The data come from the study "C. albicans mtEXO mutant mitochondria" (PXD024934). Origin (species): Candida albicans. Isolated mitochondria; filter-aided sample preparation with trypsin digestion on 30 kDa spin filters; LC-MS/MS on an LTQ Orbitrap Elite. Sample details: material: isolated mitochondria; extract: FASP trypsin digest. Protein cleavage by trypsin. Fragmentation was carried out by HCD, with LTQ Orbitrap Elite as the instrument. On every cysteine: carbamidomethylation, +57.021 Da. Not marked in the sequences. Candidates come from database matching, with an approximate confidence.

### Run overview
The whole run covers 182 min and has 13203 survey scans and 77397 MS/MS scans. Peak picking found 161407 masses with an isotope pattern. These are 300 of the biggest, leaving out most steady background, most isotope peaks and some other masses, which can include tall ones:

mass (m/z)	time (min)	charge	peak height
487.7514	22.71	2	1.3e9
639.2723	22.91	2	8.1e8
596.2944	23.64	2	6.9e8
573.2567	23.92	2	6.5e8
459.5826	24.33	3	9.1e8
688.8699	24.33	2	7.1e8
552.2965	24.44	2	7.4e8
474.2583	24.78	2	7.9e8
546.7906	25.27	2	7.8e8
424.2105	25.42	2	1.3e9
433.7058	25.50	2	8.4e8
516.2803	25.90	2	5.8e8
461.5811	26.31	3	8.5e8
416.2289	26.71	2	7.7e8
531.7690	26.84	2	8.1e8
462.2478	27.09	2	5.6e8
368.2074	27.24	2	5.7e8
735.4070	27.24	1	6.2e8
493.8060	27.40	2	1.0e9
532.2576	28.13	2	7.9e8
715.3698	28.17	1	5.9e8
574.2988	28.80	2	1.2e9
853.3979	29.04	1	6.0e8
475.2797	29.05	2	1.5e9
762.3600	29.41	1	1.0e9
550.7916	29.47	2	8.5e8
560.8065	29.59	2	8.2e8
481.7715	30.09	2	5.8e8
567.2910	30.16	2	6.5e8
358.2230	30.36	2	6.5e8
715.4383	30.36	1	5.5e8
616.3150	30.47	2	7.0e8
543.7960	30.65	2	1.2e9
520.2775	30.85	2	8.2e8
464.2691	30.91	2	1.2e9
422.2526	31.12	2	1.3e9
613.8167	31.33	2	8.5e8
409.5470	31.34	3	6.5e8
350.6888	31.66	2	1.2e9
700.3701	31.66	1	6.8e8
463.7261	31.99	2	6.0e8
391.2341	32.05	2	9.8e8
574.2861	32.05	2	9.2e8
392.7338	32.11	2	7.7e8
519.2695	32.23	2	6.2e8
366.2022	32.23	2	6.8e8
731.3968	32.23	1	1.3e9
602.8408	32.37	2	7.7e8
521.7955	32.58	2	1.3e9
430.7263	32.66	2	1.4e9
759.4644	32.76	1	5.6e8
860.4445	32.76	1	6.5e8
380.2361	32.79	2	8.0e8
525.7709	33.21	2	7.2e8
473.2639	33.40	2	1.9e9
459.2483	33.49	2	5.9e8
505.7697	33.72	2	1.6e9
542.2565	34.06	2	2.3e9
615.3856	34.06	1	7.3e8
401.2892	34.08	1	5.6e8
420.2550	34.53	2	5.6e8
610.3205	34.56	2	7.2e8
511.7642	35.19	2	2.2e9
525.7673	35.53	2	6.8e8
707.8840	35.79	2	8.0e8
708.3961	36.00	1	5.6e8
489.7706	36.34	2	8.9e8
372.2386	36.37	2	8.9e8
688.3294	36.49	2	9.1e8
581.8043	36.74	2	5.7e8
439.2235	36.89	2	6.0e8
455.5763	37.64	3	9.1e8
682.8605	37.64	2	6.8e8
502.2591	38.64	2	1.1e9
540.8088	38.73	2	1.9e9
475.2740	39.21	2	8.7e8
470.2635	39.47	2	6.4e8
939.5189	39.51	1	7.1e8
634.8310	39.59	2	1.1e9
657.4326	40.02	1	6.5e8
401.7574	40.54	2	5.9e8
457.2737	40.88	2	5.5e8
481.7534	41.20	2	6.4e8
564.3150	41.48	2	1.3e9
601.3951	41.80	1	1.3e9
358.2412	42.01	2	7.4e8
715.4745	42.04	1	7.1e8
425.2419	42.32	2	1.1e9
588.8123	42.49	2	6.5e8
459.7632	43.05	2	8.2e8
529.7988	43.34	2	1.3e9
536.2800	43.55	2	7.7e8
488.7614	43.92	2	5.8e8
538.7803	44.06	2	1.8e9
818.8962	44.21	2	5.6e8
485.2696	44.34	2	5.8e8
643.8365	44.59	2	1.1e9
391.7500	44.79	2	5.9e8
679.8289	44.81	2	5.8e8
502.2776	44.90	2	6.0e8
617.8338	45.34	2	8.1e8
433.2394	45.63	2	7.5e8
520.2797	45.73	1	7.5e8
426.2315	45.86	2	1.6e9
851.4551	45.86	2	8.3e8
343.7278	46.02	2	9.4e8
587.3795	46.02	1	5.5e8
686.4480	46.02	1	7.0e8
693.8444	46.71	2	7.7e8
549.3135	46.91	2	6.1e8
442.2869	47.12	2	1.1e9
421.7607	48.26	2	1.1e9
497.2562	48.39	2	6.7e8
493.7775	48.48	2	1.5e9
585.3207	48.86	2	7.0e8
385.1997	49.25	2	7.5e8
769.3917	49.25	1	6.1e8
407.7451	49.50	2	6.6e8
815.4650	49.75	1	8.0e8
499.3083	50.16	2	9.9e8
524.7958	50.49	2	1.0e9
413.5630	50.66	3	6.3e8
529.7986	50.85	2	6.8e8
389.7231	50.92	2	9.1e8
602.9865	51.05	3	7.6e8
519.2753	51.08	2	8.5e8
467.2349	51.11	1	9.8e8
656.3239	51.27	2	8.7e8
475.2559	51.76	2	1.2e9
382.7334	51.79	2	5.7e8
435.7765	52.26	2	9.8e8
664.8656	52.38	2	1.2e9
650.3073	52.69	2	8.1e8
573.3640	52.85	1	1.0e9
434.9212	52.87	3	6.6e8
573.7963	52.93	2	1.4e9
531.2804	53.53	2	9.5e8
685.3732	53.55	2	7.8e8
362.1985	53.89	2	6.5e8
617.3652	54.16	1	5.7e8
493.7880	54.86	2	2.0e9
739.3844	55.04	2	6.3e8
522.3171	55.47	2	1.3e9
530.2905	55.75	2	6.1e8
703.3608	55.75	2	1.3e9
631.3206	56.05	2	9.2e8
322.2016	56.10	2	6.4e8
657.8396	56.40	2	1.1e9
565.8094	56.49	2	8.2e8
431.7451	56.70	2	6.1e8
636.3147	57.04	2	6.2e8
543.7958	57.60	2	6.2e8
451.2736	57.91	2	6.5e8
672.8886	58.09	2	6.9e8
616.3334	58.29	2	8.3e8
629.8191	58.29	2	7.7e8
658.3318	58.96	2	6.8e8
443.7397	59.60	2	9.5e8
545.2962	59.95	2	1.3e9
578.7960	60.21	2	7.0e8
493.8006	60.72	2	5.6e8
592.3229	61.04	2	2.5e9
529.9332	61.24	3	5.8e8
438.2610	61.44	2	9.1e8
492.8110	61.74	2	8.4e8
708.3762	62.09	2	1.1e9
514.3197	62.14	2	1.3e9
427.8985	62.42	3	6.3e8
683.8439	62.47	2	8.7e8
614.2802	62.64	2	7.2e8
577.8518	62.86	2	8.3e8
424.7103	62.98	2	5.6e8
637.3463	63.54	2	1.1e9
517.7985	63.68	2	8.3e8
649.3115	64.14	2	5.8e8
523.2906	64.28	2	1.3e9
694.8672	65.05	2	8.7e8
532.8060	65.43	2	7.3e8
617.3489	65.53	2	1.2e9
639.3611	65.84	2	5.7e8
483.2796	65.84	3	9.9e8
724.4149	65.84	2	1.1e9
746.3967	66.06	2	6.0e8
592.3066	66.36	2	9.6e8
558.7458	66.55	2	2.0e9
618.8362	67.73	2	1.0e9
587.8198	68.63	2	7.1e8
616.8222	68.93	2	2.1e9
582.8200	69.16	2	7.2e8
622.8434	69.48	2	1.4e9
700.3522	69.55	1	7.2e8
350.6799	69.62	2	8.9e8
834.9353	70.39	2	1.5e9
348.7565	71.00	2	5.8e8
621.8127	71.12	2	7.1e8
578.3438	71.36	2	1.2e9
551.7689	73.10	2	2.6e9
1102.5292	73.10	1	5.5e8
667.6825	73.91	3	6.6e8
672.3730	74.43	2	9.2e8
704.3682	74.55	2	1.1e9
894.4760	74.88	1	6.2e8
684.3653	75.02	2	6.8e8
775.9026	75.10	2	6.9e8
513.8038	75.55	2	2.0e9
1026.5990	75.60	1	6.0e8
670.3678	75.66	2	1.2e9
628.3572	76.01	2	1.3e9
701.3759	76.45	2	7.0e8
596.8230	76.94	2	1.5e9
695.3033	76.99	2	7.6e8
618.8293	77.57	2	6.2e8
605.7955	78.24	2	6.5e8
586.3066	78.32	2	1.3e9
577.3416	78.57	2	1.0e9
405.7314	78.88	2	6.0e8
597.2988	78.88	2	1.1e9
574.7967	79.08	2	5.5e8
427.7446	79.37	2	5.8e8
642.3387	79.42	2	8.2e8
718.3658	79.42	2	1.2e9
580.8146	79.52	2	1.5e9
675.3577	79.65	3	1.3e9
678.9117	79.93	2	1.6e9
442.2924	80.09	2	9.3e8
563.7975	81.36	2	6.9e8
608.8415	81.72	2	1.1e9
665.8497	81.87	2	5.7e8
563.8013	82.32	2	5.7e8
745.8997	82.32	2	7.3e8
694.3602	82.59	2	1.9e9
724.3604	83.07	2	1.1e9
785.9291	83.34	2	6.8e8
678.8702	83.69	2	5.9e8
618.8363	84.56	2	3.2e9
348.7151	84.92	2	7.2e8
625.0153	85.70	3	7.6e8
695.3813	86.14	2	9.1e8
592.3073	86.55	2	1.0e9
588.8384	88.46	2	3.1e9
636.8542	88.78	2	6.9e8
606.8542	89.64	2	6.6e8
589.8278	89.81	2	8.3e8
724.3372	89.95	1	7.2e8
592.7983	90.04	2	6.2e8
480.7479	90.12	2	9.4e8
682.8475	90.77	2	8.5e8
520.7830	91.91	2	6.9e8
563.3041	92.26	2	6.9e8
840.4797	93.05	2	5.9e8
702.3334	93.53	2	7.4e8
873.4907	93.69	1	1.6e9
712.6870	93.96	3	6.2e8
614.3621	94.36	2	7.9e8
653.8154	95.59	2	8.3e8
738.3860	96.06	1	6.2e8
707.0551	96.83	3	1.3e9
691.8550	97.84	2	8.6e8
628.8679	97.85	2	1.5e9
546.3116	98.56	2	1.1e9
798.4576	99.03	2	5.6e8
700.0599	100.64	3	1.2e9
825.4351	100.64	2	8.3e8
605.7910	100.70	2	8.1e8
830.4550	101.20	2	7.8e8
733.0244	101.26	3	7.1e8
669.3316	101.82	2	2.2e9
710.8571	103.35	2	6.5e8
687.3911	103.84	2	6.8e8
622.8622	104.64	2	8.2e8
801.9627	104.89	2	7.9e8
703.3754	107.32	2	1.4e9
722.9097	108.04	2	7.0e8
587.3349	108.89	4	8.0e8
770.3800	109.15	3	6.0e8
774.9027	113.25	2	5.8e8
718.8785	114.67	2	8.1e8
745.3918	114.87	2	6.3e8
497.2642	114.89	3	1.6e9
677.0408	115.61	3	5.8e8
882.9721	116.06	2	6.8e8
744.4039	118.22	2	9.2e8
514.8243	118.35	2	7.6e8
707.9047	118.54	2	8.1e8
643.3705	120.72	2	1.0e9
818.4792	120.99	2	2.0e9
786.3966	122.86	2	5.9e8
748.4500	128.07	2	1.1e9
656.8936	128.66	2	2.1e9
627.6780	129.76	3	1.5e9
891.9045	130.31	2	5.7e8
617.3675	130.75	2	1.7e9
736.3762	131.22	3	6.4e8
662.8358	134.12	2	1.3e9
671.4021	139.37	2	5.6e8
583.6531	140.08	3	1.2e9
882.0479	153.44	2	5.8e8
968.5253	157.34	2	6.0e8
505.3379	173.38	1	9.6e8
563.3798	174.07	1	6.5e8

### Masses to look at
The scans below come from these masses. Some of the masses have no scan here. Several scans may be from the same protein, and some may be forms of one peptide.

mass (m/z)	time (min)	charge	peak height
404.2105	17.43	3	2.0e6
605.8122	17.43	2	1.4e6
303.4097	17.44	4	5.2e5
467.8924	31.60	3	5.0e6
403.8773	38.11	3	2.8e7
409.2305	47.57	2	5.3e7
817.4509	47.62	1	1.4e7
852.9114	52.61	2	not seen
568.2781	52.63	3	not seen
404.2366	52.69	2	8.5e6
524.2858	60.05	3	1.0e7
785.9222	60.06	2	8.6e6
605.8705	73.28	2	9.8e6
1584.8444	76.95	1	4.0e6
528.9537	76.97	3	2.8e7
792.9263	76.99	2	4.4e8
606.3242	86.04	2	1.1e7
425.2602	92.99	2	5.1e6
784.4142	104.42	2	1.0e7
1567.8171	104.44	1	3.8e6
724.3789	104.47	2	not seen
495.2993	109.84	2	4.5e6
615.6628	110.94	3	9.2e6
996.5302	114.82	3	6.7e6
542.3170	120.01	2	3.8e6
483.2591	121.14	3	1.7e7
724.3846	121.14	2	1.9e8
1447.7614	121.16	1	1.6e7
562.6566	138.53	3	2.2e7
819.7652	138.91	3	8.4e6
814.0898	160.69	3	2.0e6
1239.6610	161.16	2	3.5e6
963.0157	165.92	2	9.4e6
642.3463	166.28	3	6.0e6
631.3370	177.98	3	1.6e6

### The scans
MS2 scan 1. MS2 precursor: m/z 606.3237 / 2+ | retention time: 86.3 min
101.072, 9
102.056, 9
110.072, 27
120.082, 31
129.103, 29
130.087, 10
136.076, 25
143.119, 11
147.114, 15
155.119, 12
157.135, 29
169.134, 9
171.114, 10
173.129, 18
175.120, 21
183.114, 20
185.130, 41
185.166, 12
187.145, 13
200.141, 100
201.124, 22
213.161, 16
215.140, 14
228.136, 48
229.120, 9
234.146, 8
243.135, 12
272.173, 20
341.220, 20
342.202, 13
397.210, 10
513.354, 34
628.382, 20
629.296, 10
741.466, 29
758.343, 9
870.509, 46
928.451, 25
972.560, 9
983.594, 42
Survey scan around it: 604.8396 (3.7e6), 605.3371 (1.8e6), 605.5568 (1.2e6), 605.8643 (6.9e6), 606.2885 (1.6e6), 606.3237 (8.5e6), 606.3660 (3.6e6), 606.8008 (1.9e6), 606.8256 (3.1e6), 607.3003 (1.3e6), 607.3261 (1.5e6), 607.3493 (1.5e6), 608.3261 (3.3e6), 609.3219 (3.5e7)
Peptide matches:
* LAVGLETMYSK [0.99]
Protein: Translocase of outer membrane 40 kDa subunit (TOM40, Q5AH14)
Interpreted peaks: E immonium = 102.06; y1-H2O = 129.10; y1-NH3 = 130.09; Y immonium = 136.08; y1 = 147.11; a2 = 157.14; b2 = 185.13; y2 = 234.15; b4 = 341.22; y3 = 397.21; y5 = 629.30; y6 = 758.34; y8 = 928.45
Probably co-isolated: NLLELDLKPR/2 at m/z 605.86, with y1 = 175.12; b2 = 228.14; y2 = 272.17; y4 = 513.35; y5 = 628.38; y6 = 741.47; y7 = 870.51; y8 = 983.59

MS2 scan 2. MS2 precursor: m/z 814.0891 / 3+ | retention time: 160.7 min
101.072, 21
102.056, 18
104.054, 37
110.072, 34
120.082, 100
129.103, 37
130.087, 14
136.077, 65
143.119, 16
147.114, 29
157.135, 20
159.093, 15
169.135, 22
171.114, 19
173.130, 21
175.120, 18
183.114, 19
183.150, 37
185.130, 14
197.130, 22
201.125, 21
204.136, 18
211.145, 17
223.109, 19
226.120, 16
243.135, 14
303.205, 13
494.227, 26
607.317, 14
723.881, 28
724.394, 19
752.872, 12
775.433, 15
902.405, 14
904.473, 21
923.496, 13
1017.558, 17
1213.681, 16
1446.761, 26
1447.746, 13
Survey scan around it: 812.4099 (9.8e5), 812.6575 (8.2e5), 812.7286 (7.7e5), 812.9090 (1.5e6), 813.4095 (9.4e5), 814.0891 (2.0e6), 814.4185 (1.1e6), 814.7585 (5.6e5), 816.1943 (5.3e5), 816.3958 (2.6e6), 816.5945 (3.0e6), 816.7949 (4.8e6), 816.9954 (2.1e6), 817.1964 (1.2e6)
Peptide matches:
* [Gln->pyro-Glu]-QVADPLMGVGFEPVIEGQTTIGAK [0.90]
Protein: Translocase of outer membrane 40 kDa subunit (TOM40, Q5AH14)
Interpreted peaks: Q immonium = 101.07; E immonium = 102.06; M immonium = 104.05; F immonium = 120.08; y1-H2O = 129.10; y1-NH3 = 130.09; y1 = 147.11; a2 = 183.11; y2-NH3 = 201.13; b5 = 494.23; b6 = 607.32; y8 = 775.43; y9 = 904.47; y10 = 1017.56; y12 = 1213.68

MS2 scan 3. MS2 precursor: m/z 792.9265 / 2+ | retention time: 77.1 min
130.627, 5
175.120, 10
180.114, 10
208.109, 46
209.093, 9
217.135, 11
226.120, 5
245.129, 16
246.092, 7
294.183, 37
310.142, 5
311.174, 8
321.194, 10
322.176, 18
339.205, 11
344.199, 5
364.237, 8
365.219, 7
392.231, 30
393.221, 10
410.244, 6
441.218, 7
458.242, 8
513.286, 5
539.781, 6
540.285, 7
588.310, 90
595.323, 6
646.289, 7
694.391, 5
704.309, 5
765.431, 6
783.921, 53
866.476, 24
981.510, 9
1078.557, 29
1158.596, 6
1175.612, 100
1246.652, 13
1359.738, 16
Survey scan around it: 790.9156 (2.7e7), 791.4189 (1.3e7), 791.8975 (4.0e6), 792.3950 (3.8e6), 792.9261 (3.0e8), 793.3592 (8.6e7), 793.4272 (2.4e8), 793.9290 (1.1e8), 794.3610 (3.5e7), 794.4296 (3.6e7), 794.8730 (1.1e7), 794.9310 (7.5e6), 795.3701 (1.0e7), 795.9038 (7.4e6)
Peptide matches:
* QPLAPPDTAVSYVAR [0.99]
Protein: Translocase of outer membrane 40 kDa subunit (TOM40, Q5AH14)
Interpreted peaks: y1 = 175.12; b2-H2O = 208.11; b2-NH3 = 209.09; b2 = 226.12; PPD internal = 310.14; b3-H2O = 321.19; b3-NH3 = 322.18; b3 = 339.21; b4-H2O = 392.23; b4-NH3 = 393.22; b4 = 410.24; y10^2 = 539.78; y10^2 iso1 = 540.29; y11^2 = 588.31; y5 = 595.32; y6 = 694.39; y7 = 765.43; parent-H2O^2 = 783.92; y8 = 866.48; y9 = 981.51; y10 = 1078.56; y11-NH3 = 1158.60; y11 = 1175.61; y12 = 1246.65; y13 = 1359.74

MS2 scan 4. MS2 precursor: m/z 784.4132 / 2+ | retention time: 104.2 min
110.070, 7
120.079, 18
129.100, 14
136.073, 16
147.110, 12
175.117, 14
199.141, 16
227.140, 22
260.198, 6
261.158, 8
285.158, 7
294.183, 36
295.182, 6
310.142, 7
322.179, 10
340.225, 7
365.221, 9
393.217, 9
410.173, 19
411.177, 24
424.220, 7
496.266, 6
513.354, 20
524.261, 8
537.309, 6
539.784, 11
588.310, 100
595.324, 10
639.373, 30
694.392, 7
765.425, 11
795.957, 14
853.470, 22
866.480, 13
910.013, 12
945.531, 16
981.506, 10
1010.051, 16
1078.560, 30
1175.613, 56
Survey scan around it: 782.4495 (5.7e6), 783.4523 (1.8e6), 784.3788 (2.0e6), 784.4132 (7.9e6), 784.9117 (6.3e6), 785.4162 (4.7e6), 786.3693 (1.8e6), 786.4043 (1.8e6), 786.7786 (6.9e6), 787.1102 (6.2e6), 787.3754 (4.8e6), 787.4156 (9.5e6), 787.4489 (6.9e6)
Relative to scan 3, the neutral mass is about 17.03 Da lighter. Shared peaks include that scan's y6, y7, y8, y9, y10, y10^2, y11 and y11^2. Moved by the same mass: that scan's b3 to 322.18, b4 to 393.22.
Peptide matches:
* [Gln->pyro-Glu]-QPLAPPDTAVSYVAR [0.99]
Protein: Translocase of outer membrane 40 kDa subunit (TOM40, Q5AH14)
Interpreted peaks: a3 = 294.18; PPD internal = 310.14; b3 = 322.18; a4 = 365.22; b4 = 393.22; y10^2 = 539.78; y11^2 = 588.31; y5 = 595.32; y6 = 694.39; y7 = 765.43; y8 = 866.48; y9 = 981.51; y10 = 1078.56; y11 = 1175.61

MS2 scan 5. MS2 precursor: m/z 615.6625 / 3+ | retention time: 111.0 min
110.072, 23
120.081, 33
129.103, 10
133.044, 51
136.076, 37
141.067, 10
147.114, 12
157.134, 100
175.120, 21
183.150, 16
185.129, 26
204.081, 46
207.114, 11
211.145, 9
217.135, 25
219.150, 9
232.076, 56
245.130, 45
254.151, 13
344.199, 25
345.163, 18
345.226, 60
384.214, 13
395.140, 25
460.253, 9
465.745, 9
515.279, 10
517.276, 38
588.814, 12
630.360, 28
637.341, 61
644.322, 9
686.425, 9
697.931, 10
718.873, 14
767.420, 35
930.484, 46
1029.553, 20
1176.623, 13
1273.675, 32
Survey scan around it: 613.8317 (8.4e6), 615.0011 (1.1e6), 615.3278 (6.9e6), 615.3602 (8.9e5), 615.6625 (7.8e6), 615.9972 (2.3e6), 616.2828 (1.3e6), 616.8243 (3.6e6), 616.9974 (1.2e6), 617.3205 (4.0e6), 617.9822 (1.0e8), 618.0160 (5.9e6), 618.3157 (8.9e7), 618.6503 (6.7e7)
Peptide matches: unassigned

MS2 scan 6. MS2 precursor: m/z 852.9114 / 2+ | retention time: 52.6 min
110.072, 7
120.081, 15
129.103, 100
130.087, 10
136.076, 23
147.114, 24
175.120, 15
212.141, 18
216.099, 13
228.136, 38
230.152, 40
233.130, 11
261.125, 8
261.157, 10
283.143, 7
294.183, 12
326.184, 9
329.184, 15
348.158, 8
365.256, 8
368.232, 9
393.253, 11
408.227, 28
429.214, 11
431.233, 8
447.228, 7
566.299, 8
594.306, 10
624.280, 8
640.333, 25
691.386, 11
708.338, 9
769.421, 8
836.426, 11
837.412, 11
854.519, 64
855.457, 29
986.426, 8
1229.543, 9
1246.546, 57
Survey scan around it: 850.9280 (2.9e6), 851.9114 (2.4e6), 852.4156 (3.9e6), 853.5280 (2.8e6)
Peptide matches:
* INTKPYGDNNEYFK picked at isotope +2 [0.90]
Protein: UDP-galactose transporter homolog 1 (HUT1, Q5ADN8)
Interpreted peaks: F immonium = 120.08; y1-H2O = 129.10; y1-NH3 = 130.09; Y immonium = 136.08; y1 = 147.11; b2 = 228.14; y2 = 294.18; b3 = 329.18; y8 = 986.43; b11-NH3 = 1229.54; y10 = 1246.55

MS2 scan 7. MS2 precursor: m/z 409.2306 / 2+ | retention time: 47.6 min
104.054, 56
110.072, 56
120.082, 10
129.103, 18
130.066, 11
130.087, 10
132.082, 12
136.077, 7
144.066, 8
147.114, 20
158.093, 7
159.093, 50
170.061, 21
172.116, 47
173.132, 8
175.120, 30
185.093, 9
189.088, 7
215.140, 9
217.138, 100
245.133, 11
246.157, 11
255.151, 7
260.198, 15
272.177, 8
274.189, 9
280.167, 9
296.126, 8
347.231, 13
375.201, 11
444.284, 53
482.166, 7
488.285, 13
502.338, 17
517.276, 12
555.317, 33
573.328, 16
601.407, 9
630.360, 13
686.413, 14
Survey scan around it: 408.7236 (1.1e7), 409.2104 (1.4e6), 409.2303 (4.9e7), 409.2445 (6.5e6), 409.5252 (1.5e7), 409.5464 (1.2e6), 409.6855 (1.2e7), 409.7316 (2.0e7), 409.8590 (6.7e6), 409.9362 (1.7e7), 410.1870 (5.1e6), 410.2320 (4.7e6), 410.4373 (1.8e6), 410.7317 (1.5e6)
Peptide matches:
* MIEPSLK [0.99]
Protein: Large ribosomal subunit protein eL40 (RPL40B, A0A1D8PL68)
Interpreted peaks: M immonium = 104.05; y1-H2O = 129.10; y1-NH3 = 130.09; y1 = 147.11; PS internal = 185.09; a2 = 217.14; b2 = 245.13; y2 = 260.20; y3 = 347.23; y4 = 444.28; y5-H2O = 555.32; y5 = 573.33; y6 = 686.41

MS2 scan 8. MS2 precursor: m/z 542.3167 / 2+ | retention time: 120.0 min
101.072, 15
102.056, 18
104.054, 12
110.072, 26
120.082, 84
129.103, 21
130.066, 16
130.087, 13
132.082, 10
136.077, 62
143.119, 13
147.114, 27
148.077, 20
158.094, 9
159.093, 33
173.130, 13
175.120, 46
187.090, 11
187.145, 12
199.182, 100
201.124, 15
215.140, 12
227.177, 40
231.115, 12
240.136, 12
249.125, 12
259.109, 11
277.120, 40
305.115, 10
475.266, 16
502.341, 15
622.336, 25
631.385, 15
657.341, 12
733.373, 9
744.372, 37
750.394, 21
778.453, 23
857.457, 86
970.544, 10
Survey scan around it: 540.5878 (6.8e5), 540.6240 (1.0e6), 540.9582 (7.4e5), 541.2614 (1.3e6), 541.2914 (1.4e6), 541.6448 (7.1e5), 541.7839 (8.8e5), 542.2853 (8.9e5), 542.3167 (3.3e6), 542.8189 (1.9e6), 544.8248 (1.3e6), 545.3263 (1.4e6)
Peptide matches:
* IILSSFFTR [0.99]
Protein: Post-GPI attachment to proteins factor 3 (CAALFM_C502320CA, Q5AGD9)
Interpreted peaks: F immonium = 120.08; y1-NH3 = 158.09; LS-CO internal = 173.13; y1 = 175.12; a2 = 199.18; LS internal = 201.12; b2 = 227.18; FT-H2O internal = 231.12; FT internal = 249.13; y5 = 657.34; y6 = 744.37; y7 = 857.46; y8 = 970.54

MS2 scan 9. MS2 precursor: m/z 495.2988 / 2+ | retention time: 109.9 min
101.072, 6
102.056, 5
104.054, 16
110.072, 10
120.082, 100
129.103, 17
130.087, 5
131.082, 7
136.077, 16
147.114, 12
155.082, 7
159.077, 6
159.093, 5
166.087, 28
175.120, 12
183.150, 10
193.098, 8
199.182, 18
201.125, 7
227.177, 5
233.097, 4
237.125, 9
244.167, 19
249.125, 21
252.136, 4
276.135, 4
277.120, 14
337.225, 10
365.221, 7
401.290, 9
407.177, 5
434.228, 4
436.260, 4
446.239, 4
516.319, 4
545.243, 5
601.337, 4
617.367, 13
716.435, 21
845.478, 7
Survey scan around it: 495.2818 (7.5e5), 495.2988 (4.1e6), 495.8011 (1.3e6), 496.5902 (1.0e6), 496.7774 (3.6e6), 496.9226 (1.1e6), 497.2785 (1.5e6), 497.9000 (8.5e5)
Peptide matches:
* LLQFMLPK [0.90]
Protein: Oxidant-induced cell-cycle arrest protein 5 (GYP7, A0A1D8PRC8)
Interpreted peaks: Q immonium = 101.07; M immonium = 104.05; F immonium = 120.08; y1-H2O = 129.10; y1-NH3 = 130.09; y1 = 147.11; a2 = 199.18; b2 = 227.18; y2 = 244.17; b3-H2O = 337.23; QFM internal = 407.18

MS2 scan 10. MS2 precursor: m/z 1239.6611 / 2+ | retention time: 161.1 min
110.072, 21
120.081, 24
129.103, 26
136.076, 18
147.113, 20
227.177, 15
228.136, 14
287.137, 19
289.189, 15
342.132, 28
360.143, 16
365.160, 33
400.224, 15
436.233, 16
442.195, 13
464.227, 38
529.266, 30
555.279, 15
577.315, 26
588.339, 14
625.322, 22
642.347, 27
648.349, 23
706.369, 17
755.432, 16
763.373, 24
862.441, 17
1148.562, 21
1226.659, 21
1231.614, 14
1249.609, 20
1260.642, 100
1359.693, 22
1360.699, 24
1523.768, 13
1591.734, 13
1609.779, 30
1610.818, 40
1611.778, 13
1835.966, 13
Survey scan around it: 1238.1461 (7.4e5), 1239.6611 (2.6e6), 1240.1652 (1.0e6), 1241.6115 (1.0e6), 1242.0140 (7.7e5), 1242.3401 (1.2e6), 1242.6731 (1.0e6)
Peptide matches:
* ATNLEILLSYVPESQLSTEELK picked at isotope +1 [0.90]
Protein: Oxidant-induced cell-cycle arrest protein 5 (GYP7, A0A1D8PRC8)
Interpreted peaks: y1-H2O = 129.10; Y immonium = 136.08; y1 = 147.11; b3 = 287.14; TEE-H2O internal = 342.13; TEE internal = 360.14; b4 = 400.22; PESQ internal = 442.20; b5 = 529.27; PESQL internal = 555.28; b6-NH3 = 625.32; b6 = 642.35; y6 = 706.37; b7 = 755.43; y11 = 1260.64; y12 = 1359.69; y12 iso1 = 1360.70; y14 = 1609.78; y16 = 1835.97

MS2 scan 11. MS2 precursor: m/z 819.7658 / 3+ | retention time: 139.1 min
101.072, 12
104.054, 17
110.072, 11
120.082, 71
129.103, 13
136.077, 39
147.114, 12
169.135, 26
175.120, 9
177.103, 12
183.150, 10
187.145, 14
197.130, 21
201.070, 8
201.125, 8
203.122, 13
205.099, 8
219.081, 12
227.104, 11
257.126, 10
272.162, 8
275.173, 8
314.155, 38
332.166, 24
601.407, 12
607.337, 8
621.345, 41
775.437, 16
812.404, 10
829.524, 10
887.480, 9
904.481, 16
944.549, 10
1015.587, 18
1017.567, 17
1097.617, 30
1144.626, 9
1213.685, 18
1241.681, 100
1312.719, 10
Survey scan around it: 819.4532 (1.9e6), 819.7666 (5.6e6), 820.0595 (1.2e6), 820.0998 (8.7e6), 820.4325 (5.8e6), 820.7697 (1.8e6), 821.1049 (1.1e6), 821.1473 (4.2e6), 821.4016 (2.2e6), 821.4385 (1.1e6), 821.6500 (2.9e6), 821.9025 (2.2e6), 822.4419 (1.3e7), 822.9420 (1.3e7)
Compared with scan 2, the neutral mass is about 17.03 Da heavier. Recurring here: that scan's y1, y8, y9, y10 and y12.
Peptide matches:
* QVADPLMGVGFEPVIEGQTTIGAK [0.90]
Protein: Translocase of outer membrane 40 kDa subunit (TOM40, Q5AH14)
Interpreted peaks: a1 = 101.07; M immonium = 104.05; F immonium = 120.08; y1-H2O = 129.10; y1 = 147.11; y2-NH3 = 201.13; TIG internal = 272.16; y3 = 275.17; y8 = 775.44; b8 = 812.40; y9 = 904.48; y10 = 1017.57; y12 = 1213.69

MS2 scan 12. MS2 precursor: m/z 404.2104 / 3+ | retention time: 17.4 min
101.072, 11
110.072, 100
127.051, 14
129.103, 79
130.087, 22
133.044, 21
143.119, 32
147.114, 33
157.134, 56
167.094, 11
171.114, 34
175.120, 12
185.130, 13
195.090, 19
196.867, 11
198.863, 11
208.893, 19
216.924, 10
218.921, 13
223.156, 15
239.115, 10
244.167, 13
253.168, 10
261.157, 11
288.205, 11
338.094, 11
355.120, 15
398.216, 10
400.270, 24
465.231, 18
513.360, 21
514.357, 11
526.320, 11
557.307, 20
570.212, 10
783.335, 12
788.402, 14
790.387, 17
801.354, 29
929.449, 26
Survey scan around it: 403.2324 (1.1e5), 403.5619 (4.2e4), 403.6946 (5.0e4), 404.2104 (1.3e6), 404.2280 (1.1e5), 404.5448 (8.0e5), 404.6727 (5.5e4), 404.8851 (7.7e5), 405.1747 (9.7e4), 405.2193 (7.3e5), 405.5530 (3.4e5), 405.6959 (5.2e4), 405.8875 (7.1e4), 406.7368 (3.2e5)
Peptide matches:
* CGHTNQLRPK [0.99]
Protein: Large ribosomal subunit protein eL40 (RPL40B, A0A1D8PL68)
Interpreted peaks: Q immonium = 101.07; H immonium = 110.07; y1-H2O = 129.10; y1-NH3 = 130.09; a1 = 133.04; y1 = 147.11; y2 = 244.17; b3 = 355.12; y3 = 400.27; b5 = 570.21

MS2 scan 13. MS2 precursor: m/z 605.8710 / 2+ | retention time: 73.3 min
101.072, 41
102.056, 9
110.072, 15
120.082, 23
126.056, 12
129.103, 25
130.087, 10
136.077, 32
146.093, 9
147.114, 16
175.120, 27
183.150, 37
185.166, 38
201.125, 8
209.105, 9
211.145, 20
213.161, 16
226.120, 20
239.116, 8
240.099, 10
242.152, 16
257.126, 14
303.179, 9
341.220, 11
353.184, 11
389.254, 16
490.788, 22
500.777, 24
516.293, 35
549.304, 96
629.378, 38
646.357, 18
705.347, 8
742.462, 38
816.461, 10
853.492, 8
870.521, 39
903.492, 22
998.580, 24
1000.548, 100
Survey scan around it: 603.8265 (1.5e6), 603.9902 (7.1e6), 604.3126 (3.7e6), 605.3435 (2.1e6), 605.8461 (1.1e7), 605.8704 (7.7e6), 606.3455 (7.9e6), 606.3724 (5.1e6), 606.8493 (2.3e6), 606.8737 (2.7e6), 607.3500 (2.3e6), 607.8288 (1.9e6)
Peptide matches:
* VLQQLINVQR [0.99]
Protein: Oxidant-induced cell-cycle arrest protein 5 (GYP7, A0A1D8PRC8)
Interpreted peaks: Q immonium = 101.07; y1 = 175.12; a2 = 185.17; b2 = 213.16; y2 = 303.18; b3 = 341.22; y4 = 516.29; y5 = 629.38; y6 = 742.46; y7-NH3 = 853.49; y7 = 870.52; y8 = 998.58
Probably co-isolated: IPPSGIAADLTR/2 at m/z 605.84, with b2 = 211.15; y3 = 389.25; y6 = 646.36; y8 = 816.46; y9 = 903.49; y10 = 1000.55

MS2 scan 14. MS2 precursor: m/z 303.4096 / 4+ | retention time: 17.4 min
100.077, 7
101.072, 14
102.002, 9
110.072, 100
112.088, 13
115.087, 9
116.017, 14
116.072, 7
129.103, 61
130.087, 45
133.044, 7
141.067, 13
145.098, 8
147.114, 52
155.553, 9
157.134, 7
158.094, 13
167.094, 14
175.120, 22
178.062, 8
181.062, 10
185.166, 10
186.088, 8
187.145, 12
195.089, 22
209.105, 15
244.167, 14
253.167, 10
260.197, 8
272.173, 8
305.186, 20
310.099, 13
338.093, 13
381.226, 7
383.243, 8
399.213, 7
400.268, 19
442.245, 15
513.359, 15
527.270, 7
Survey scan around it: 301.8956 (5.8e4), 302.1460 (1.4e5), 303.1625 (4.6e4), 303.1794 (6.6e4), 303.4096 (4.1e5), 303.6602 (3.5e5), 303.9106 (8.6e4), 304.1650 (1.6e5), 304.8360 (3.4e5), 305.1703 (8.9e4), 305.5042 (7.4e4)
The same neutral mass as scan 12, at another charge and at about the same time. Recurring here: scan 12's y1, y2 and y3.
Peptide matches:
* CGHTNQLRPK [0.99]
Protein: Large ribosomal subunit protein eL40 (RPL40B, A0A1D8PL68)
Interpreted peaks: Q immonium = 101.07; H immonium = 110.07; R-NH3 immonium = 112.09; y1-H2O = 129.10; y1-NH3 = 130.09; a1 = 133.04; y1 = 147.11; b3^2 = 178.06; y2 = 244.17; y3-NH3 = 383.24; y3 = 400.27; y4 = 513.36

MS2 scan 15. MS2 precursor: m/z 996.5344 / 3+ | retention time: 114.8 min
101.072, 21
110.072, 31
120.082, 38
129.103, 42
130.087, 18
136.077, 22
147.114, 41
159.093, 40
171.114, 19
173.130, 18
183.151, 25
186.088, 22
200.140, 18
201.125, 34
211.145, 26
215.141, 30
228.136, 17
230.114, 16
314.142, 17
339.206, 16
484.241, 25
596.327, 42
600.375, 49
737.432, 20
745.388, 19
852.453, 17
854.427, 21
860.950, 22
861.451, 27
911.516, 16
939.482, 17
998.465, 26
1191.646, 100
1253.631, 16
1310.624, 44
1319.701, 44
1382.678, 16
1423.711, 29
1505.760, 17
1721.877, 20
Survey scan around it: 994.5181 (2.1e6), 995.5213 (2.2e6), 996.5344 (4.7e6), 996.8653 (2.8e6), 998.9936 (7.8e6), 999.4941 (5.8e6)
Peptide matches: no peptide assigned

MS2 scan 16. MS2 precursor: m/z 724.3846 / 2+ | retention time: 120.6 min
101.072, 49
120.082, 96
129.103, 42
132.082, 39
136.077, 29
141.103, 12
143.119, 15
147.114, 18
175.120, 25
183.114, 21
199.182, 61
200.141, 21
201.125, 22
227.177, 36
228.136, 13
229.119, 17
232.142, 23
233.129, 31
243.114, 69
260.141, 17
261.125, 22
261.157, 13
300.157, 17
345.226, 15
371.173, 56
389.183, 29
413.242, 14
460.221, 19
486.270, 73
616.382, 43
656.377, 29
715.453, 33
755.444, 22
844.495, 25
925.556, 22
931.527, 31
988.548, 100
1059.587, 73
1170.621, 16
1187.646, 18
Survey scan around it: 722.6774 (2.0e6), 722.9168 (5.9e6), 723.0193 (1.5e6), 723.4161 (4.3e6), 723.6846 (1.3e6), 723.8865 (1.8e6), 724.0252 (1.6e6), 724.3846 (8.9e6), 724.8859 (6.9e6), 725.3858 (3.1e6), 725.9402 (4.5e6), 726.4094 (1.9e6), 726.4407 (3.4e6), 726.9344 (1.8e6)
Peptide matches:
* VEAGLETQVAATMK [0.90]
Protein: Translocase of outer membrane 40 kDa subunit (TOM40, Q5AH14)
Interpreted peaks: Q immonium = 101.07; y1-H2O = 129.10; y1 = 147.11; a2 = 201.13; b2 = 229.12; y2-H2O = 260.14; y2-NH3 = 261.13; b3 = 300.16; b12 = 1170.62

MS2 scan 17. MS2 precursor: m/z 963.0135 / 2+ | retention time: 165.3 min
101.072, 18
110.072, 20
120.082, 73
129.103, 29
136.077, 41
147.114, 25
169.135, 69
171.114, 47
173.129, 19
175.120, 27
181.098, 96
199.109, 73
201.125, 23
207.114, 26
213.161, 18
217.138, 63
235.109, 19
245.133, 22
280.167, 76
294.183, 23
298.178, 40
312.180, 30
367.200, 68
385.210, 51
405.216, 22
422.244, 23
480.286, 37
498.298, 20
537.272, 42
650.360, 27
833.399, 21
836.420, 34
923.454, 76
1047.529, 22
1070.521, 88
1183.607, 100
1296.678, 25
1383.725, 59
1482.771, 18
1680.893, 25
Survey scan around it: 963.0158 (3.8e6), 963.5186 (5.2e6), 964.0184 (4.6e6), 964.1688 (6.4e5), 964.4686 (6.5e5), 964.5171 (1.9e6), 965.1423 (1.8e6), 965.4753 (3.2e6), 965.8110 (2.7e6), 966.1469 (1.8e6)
Peptide matches:
* IMPTVSILFSGEIDQFK [0.99]
Protein: Translocase of outer membrane 40 kDa subunit (TOM40, Q5AH14)
Interpreted peaks: Q immonium = 101.07; F immonium = 120.08; y1-H2O = 129.10; y1 = 147.11; PT-CO internal = 171.11; TV-CO internal = 173.13; PT-H2O internal = 181.10; PT internal = 199.11; TV internal = 201.13; FS-CO internal = 207.11; a2 = 217.14; FS internal = 235.11; b2 = 245.13; PTV-H2O internal = 280.17; y2 = 294.18; PTV internal = 298.18; PTVS internal = 385.21; y3-NH3 = 405.22; y3 = 422.24; PTVSI internal = 498.30; y4 = 537.27; y5 = 650.36; y7 = 836.42; y8 = 923.45; y9 = 1070.52; y10 = 1183.61; y12 = 1383.73; y15 = 1680.89

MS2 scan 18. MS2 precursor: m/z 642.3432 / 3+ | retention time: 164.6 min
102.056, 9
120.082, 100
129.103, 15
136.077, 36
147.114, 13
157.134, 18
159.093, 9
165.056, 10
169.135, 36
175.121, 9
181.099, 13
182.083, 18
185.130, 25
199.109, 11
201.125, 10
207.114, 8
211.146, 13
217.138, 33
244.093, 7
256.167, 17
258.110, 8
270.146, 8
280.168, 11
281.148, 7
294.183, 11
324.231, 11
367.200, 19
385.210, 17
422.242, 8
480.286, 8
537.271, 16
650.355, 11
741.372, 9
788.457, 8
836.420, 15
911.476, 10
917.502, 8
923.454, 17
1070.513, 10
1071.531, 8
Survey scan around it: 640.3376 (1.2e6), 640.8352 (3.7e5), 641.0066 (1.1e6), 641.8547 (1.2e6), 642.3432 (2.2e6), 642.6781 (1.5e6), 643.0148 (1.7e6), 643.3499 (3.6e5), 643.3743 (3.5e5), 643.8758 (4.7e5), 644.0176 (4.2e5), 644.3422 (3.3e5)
The same neutral mass as scan 17, in a different charge state. Shared peaks include that scan's y1, y2, y3, y4, y5, y7, y8 and y9.
Peptide matches:
* IMPTVSILFSGEIDQFK [0.98]
Protein: Translocase of outer membrane 40 kDa subunit (TOM40, Q5AH14)
Interpreted peaks: E immonium = 102.06; F immonium = 120.08; y1-H2O = 129.10; y1 = 147.11; a2 = 217.14; y2 = 294.18; PTVS internal = 385.21; y3 = 422.24; y4 = 537.27; y5 = 650.36; y7 = 836.42; y8 = 923.45; y9 = 1070.51

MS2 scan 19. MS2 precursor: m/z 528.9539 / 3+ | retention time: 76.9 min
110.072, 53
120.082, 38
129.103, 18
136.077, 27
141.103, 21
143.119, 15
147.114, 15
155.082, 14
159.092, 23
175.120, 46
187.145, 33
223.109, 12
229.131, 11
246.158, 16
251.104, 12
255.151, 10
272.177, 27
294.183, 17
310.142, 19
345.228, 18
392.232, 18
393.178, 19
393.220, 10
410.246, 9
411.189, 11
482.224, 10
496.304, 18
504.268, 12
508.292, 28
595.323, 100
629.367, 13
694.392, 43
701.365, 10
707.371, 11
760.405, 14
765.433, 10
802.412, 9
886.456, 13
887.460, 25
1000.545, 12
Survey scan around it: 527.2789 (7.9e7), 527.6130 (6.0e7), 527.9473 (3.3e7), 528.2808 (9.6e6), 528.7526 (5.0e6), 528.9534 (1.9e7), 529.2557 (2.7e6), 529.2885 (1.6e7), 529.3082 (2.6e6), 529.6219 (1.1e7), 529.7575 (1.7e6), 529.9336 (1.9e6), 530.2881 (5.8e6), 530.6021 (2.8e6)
Same neutral mass as scan 3, in a different charge state and at about the same time. Recurring here: scan 3's b4, y1, y5, y6 and y7.
Peptide matches:
* QPLAPPDTAVSYVAR [0.99]
Protein: Translocase of outer membrane 40 kDa subunit (TOM40, Q5AH14)
Interpreted peaks: Y immonium = 136.08; y1 = 175.12; SY-CO internal = 223.11; y2-NH3 = 229.13; y2 = 246.16; SY internal = 251.10; PPD internal = 310.14; y3 = 345.23; b4-H2O = 392.23; b4-NH3 = 393.22; b4 = 410.25; PPDT internal = 411.19; y4 = 508.29; y5 = 595.32; y6 = 694.39; b7-H2O = 701.37; y7 = 765.43; b8-H2O = 802.41

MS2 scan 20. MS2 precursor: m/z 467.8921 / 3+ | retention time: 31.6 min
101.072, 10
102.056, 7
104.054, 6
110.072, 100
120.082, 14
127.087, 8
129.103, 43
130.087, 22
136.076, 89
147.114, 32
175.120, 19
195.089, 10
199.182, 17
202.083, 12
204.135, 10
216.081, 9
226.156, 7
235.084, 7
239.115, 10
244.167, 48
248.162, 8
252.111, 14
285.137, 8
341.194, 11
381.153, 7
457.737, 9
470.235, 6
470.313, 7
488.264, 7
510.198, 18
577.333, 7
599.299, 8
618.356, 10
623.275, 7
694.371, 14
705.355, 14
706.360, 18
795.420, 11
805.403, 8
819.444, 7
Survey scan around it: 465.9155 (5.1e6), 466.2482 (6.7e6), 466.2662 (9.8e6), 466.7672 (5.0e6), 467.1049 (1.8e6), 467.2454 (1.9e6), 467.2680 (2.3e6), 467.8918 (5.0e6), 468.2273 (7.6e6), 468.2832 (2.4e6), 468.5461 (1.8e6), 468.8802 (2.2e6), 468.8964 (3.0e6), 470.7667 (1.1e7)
Peptide matches:
* NHEEIYQFHGK [0.99]
Protein: Post-GPI attachment to proteins factor 3 (CAALFM_C502320CA, Q5AGD9)
Interpreted peaks: Q immonium = 101.07; E immonium = 102.06; H immonium = 110.07; F immonium = 120.08; y1-H2O = 129.10; y1-NH3 = 130.09; Y immonium = 136.08; y1 = 147.11; HG internal = 195.09; y2 = 204.14; b2-NH3 = 235.08; b2 = 252.11; FH internal = 285.14; y3 = 341.19; b3 = 381.15; y4 = 488.26; b4 = 510.20; y5-NH3 = 599.30

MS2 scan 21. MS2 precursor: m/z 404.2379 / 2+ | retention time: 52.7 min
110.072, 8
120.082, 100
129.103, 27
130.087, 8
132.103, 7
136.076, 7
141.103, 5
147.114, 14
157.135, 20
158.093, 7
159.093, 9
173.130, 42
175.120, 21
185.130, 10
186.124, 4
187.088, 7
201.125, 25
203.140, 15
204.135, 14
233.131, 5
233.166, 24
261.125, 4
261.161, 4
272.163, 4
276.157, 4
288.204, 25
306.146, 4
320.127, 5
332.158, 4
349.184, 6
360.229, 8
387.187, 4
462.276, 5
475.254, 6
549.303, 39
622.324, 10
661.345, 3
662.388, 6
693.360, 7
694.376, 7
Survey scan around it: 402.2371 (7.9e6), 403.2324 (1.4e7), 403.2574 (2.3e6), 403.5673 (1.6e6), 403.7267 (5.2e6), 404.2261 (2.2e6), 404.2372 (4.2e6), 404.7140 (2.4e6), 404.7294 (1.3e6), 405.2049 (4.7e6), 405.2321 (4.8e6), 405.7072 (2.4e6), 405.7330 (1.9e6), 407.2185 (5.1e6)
Peptide matches:
* ISAFLEK [0.99]
Protein: Translocase of outer membrane 40 kDa subunit (TOM40, Q5AH14)
Interpreted peaks: F immonium = 120.08; y1-H2O = 129.10; y1-NH3 = 130.09; y1 = 147.11; a2 = 173.13; b2 = 201.13; b3 = 272.16; y2 = 276.16; SAF internal = 306.15; y6 = 694.38

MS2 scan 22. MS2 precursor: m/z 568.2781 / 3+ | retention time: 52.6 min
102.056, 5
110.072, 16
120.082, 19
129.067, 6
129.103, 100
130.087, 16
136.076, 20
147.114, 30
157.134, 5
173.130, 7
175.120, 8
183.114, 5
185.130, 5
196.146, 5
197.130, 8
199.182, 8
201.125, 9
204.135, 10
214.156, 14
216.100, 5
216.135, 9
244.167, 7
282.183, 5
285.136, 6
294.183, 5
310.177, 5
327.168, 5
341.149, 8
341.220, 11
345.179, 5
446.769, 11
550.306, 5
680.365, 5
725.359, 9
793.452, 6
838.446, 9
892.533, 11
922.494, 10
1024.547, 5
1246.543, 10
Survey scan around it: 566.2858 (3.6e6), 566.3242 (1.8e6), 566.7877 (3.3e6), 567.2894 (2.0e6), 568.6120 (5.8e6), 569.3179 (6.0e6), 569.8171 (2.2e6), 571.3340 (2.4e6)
Peptide matches:
* INTKPYGDNNEYFK [0.60]
* other [0.40]
Protein: UDP-galactose transporter homolog 1 (HUT1, Q5ADN8), if the peptide is right
Interpreted peaks: E immonium = 102.06; F immonium = 120.08; y1-H2O = 129.10; y1-NH3 = 130.09; Y immonium = 136.08; y1 = 147.11; y4-NH3^2 = 285.14; y2 = 294.18; y10 = 1246.54

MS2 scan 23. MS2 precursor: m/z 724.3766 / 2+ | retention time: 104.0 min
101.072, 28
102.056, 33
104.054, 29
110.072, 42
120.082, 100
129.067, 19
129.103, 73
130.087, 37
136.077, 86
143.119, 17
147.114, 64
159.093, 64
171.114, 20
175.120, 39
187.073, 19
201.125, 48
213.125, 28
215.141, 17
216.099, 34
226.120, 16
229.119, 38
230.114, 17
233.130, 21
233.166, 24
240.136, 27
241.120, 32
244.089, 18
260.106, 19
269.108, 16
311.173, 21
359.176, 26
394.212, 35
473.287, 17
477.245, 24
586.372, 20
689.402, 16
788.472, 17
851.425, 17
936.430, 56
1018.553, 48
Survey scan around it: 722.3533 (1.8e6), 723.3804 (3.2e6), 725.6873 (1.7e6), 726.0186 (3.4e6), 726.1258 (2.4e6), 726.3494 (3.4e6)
Peptide matches:
* VEAGLETQVAATMK [0.60]
* other [0.40]
Protein: Translocase of outer membrane 40 kDa subunit (TOM40, Q5AH14), if the peptide is right
Interpreted peaks: Q immonium = 101.07; E immonium = 102.06; M immonium = 104.05; y1-H2O = 129.10; y1-NH3 = 130.09; y1 = 147.11; a2 = 201.13; b2 = 229.12

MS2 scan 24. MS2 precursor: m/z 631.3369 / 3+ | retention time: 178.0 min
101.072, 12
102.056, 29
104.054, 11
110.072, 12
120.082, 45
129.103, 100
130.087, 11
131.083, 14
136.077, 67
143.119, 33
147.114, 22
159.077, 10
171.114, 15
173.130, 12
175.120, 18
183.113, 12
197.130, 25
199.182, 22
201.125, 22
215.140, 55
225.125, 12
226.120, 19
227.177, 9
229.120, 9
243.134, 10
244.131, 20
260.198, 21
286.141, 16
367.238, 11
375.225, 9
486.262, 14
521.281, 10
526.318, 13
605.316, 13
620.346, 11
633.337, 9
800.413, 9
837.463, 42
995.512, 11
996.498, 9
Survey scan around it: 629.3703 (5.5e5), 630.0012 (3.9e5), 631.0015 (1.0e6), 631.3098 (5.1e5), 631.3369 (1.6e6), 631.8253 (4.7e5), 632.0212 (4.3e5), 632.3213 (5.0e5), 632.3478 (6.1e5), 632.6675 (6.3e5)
Peptide matches:
* VTDKVEAGLETQVAATMK picked at isotope +1 [0.90]
Protein: Translocase of outer membrane 40 kDa subunit (TOM40, Q5AH14)
Interpreted peaks: Q immonium = 101.07; E immonium = 102.06; M immonium = 104.05; y1-H2O = 129.10; y1-NH3 = 130.09; y1 = 147.11; a2 = 173.13; b2-H2O = 183.11; b2 = 201.13; y5 = 521.28; y6 = 620.35; b8 = 800.41

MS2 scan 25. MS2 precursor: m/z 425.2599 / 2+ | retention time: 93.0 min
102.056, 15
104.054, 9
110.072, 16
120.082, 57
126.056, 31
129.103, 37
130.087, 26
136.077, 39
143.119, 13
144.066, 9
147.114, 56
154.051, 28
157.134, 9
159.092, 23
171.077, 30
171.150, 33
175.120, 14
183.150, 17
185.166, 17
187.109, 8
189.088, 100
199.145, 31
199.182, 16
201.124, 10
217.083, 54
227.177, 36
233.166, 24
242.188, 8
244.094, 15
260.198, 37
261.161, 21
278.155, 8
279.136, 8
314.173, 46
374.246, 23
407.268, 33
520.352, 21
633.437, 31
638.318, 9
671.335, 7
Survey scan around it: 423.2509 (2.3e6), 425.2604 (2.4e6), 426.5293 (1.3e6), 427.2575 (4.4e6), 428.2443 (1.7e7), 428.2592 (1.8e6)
Peptide matches:
* SELLFLK [0.99]
Protein: Oxidant-induced cell-cycle arrest protein 5 (GYP7, A0A1D8PRC8)
Interpreted peaks: E immonium = 102.06; F immonium = 120.08; y1-H2O = 129.10; y1-NH3 = 130.09; y1 = 147.11; a2 = 189.09; LL-CO internal = 199.18; b2 = 217.08; LL internal = 227.18; LF-CO internal = 233.17; y2-H2O = 242.19; y2 = 260.20; LF internal = 261.16; LLF internal = 374.25; y3 = 407.27; y4 = 520.35; y5 = 633.44

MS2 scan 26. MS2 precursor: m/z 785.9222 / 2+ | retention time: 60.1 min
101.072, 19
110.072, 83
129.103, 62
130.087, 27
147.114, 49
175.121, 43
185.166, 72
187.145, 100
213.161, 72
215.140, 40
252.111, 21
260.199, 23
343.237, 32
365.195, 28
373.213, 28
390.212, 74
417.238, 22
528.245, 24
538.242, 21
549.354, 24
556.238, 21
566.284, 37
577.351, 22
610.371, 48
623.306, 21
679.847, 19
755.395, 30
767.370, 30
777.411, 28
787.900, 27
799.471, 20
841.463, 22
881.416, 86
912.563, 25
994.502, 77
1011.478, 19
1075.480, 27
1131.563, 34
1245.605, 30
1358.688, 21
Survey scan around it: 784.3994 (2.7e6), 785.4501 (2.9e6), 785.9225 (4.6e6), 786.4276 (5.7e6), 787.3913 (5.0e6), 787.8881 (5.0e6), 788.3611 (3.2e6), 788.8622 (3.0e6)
Peptide matches:
* VILNHLNYVDSQR [0.99]
Protein: Post-GPI attachment to proteins factor 3 (CAALFM_C502320CA, Q5AGD9)
Interpreted peaks: Q immonium = 101.07; H immonium = 110.07; y1 = 175.12; a2 = 185.17; b2 = 213.16; NH internal = 252.11; LNH internal = 365.20; y3 = 390.21; a5 = 549.35; y9^2 = 566.28; b5 = 577.35; y10^2 = 623.31; y11^2 = 679.85; y6 = 767.37; parent-NH3^2 = 777.41; y7 = 881.42; y8 = 994.50; y9 = 1131.56; y10 = 1245.61; y11 = 1358.69

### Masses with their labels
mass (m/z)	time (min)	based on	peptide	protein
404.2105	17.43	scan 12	CGHTNQLRPK	RPL40B
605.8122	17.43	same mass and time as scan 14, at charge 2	CGHTNQLRPK	RPL40B
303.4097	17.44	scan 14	CGHTNQLRPK	RPL40B
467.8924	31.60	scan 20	NHEEIYQFHGK	Post-GPI attachment to proteins factor 3 (Q5AGD9)
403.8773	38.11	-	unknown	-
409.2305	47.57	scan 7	MIEPSLK	RPL40B
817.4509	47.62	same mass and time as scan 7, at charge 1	MIEPSLK	RPL40B
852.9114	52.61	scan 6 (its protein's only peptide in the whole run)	INTKPYGDNNEYFK picked at isotope +2	HUT1 (rests on one peptide)
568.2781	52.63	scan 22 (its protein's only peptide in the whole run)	INTKPYGDNNEYFK (uncertain)	HUT1, if the peptide is right (rests on one peptide)
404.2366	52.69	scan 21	ISAFLEK	TOM40
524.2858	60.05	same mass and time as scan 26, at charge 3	VILNHLNYVDSQR	Post-GPI attachment to proteins factor 3 (Q5AGD9)
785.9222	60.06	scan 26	VILNHLNYVDSQR	Post-GPI attachment to proteins factor 3 (Q5AGD9)
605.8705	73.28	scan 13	VLQQLINVQR	GYP7
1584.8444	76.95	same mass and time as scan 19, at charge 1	QPLAPPDTAVSYVAR	TOM40
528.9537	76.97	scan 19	QPLAPPDTAVSYVAR	TOM40
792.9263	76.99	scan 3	QPLAPPDTAVSYVAR	TOM40
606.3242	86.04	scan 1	LAVGLETMYSK	TOM40
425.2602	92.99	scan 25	SELLFLK	GYP7
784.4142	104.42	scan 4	[Gln->pyro-Glu]-QPLAPPDTAVSYVAR	TOM40
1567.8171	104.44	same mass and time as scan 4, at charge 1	[Gln->pyro-Glu]-QPLAPPDTAVSYVAR	TOM40
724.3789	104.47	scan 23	VEAGLETQVAATMK (uncertain)	TOM40, if the peptide is right
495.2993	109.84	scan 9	LLQFMLPK	GYP7
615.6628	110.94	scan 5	unknown	-
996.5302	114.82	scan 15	unknown	-
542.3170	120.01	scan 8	IILSSFFTR	Post-GPI attachment to proteins factor 3 (Q5AGD9)
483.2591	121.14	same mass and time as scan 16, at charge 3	VEAGLETQVAATMK	TOM40
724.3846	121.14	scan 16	VEAGLETQVAATMK	TOM40
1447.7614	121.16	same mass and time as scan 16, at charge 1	VEAGLETQVAATMK	TOM40
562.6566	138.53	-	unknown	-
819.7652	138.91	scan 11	QVADPLMGVGFEPVIEGQTTIGAK	TOM40
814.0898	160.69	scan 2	[Gln->pyro-Glu]-QVADPLMGVGFEPVIEGQTTIGAK	TOM40
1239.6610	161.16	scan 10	ATNLEILLSYVPESQLSTEELK picked at isotope +1	GYP7
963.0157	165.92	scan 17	IMPTVSILFSGEIDQFK	TOM40
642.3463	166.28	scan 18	IMPTVSILFSGEIDQFK	TOM40
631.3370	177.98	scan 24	VTDKVEAGLETQVAATMK picked at isotope +1	TOM40

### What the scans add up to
- Scans 1, 2, 3, 4, 11, 16, 17, 18, 19, 21 and 24: 7 peptides of Translocase of outer membrane 40 kDa subunit (TOM40, Q5AH14). These scans cover residues 213-238, 264-305, 323-329 and 331-347 of its 390 residues. Scan 23 may belong here too.
- Scans 7, 12 and 14: 2 peptides of Large ribosomal subunit protein eL40 (RPL40B, A0A1D8PL68). These scans cover residues 1-7 and 39-48 of its 52 residues.
- Scans 8, 20 and 26: 3 peptides of Post-GPI attachment to proteins factor 3 (CAALFM_C502320CA, Q5AGD9). These scans cover residues 109-119 and 295-316 of its 394 residues.
- Scans 9, 10, 13 and 25: 4 peptides of Oxidant-induced cell-cycle arrest protein 5 (GYP7, A0A1D8PRC8). These scans cover residues 45-66, 192-201, 598-605 and 700-706 of its 776 residues.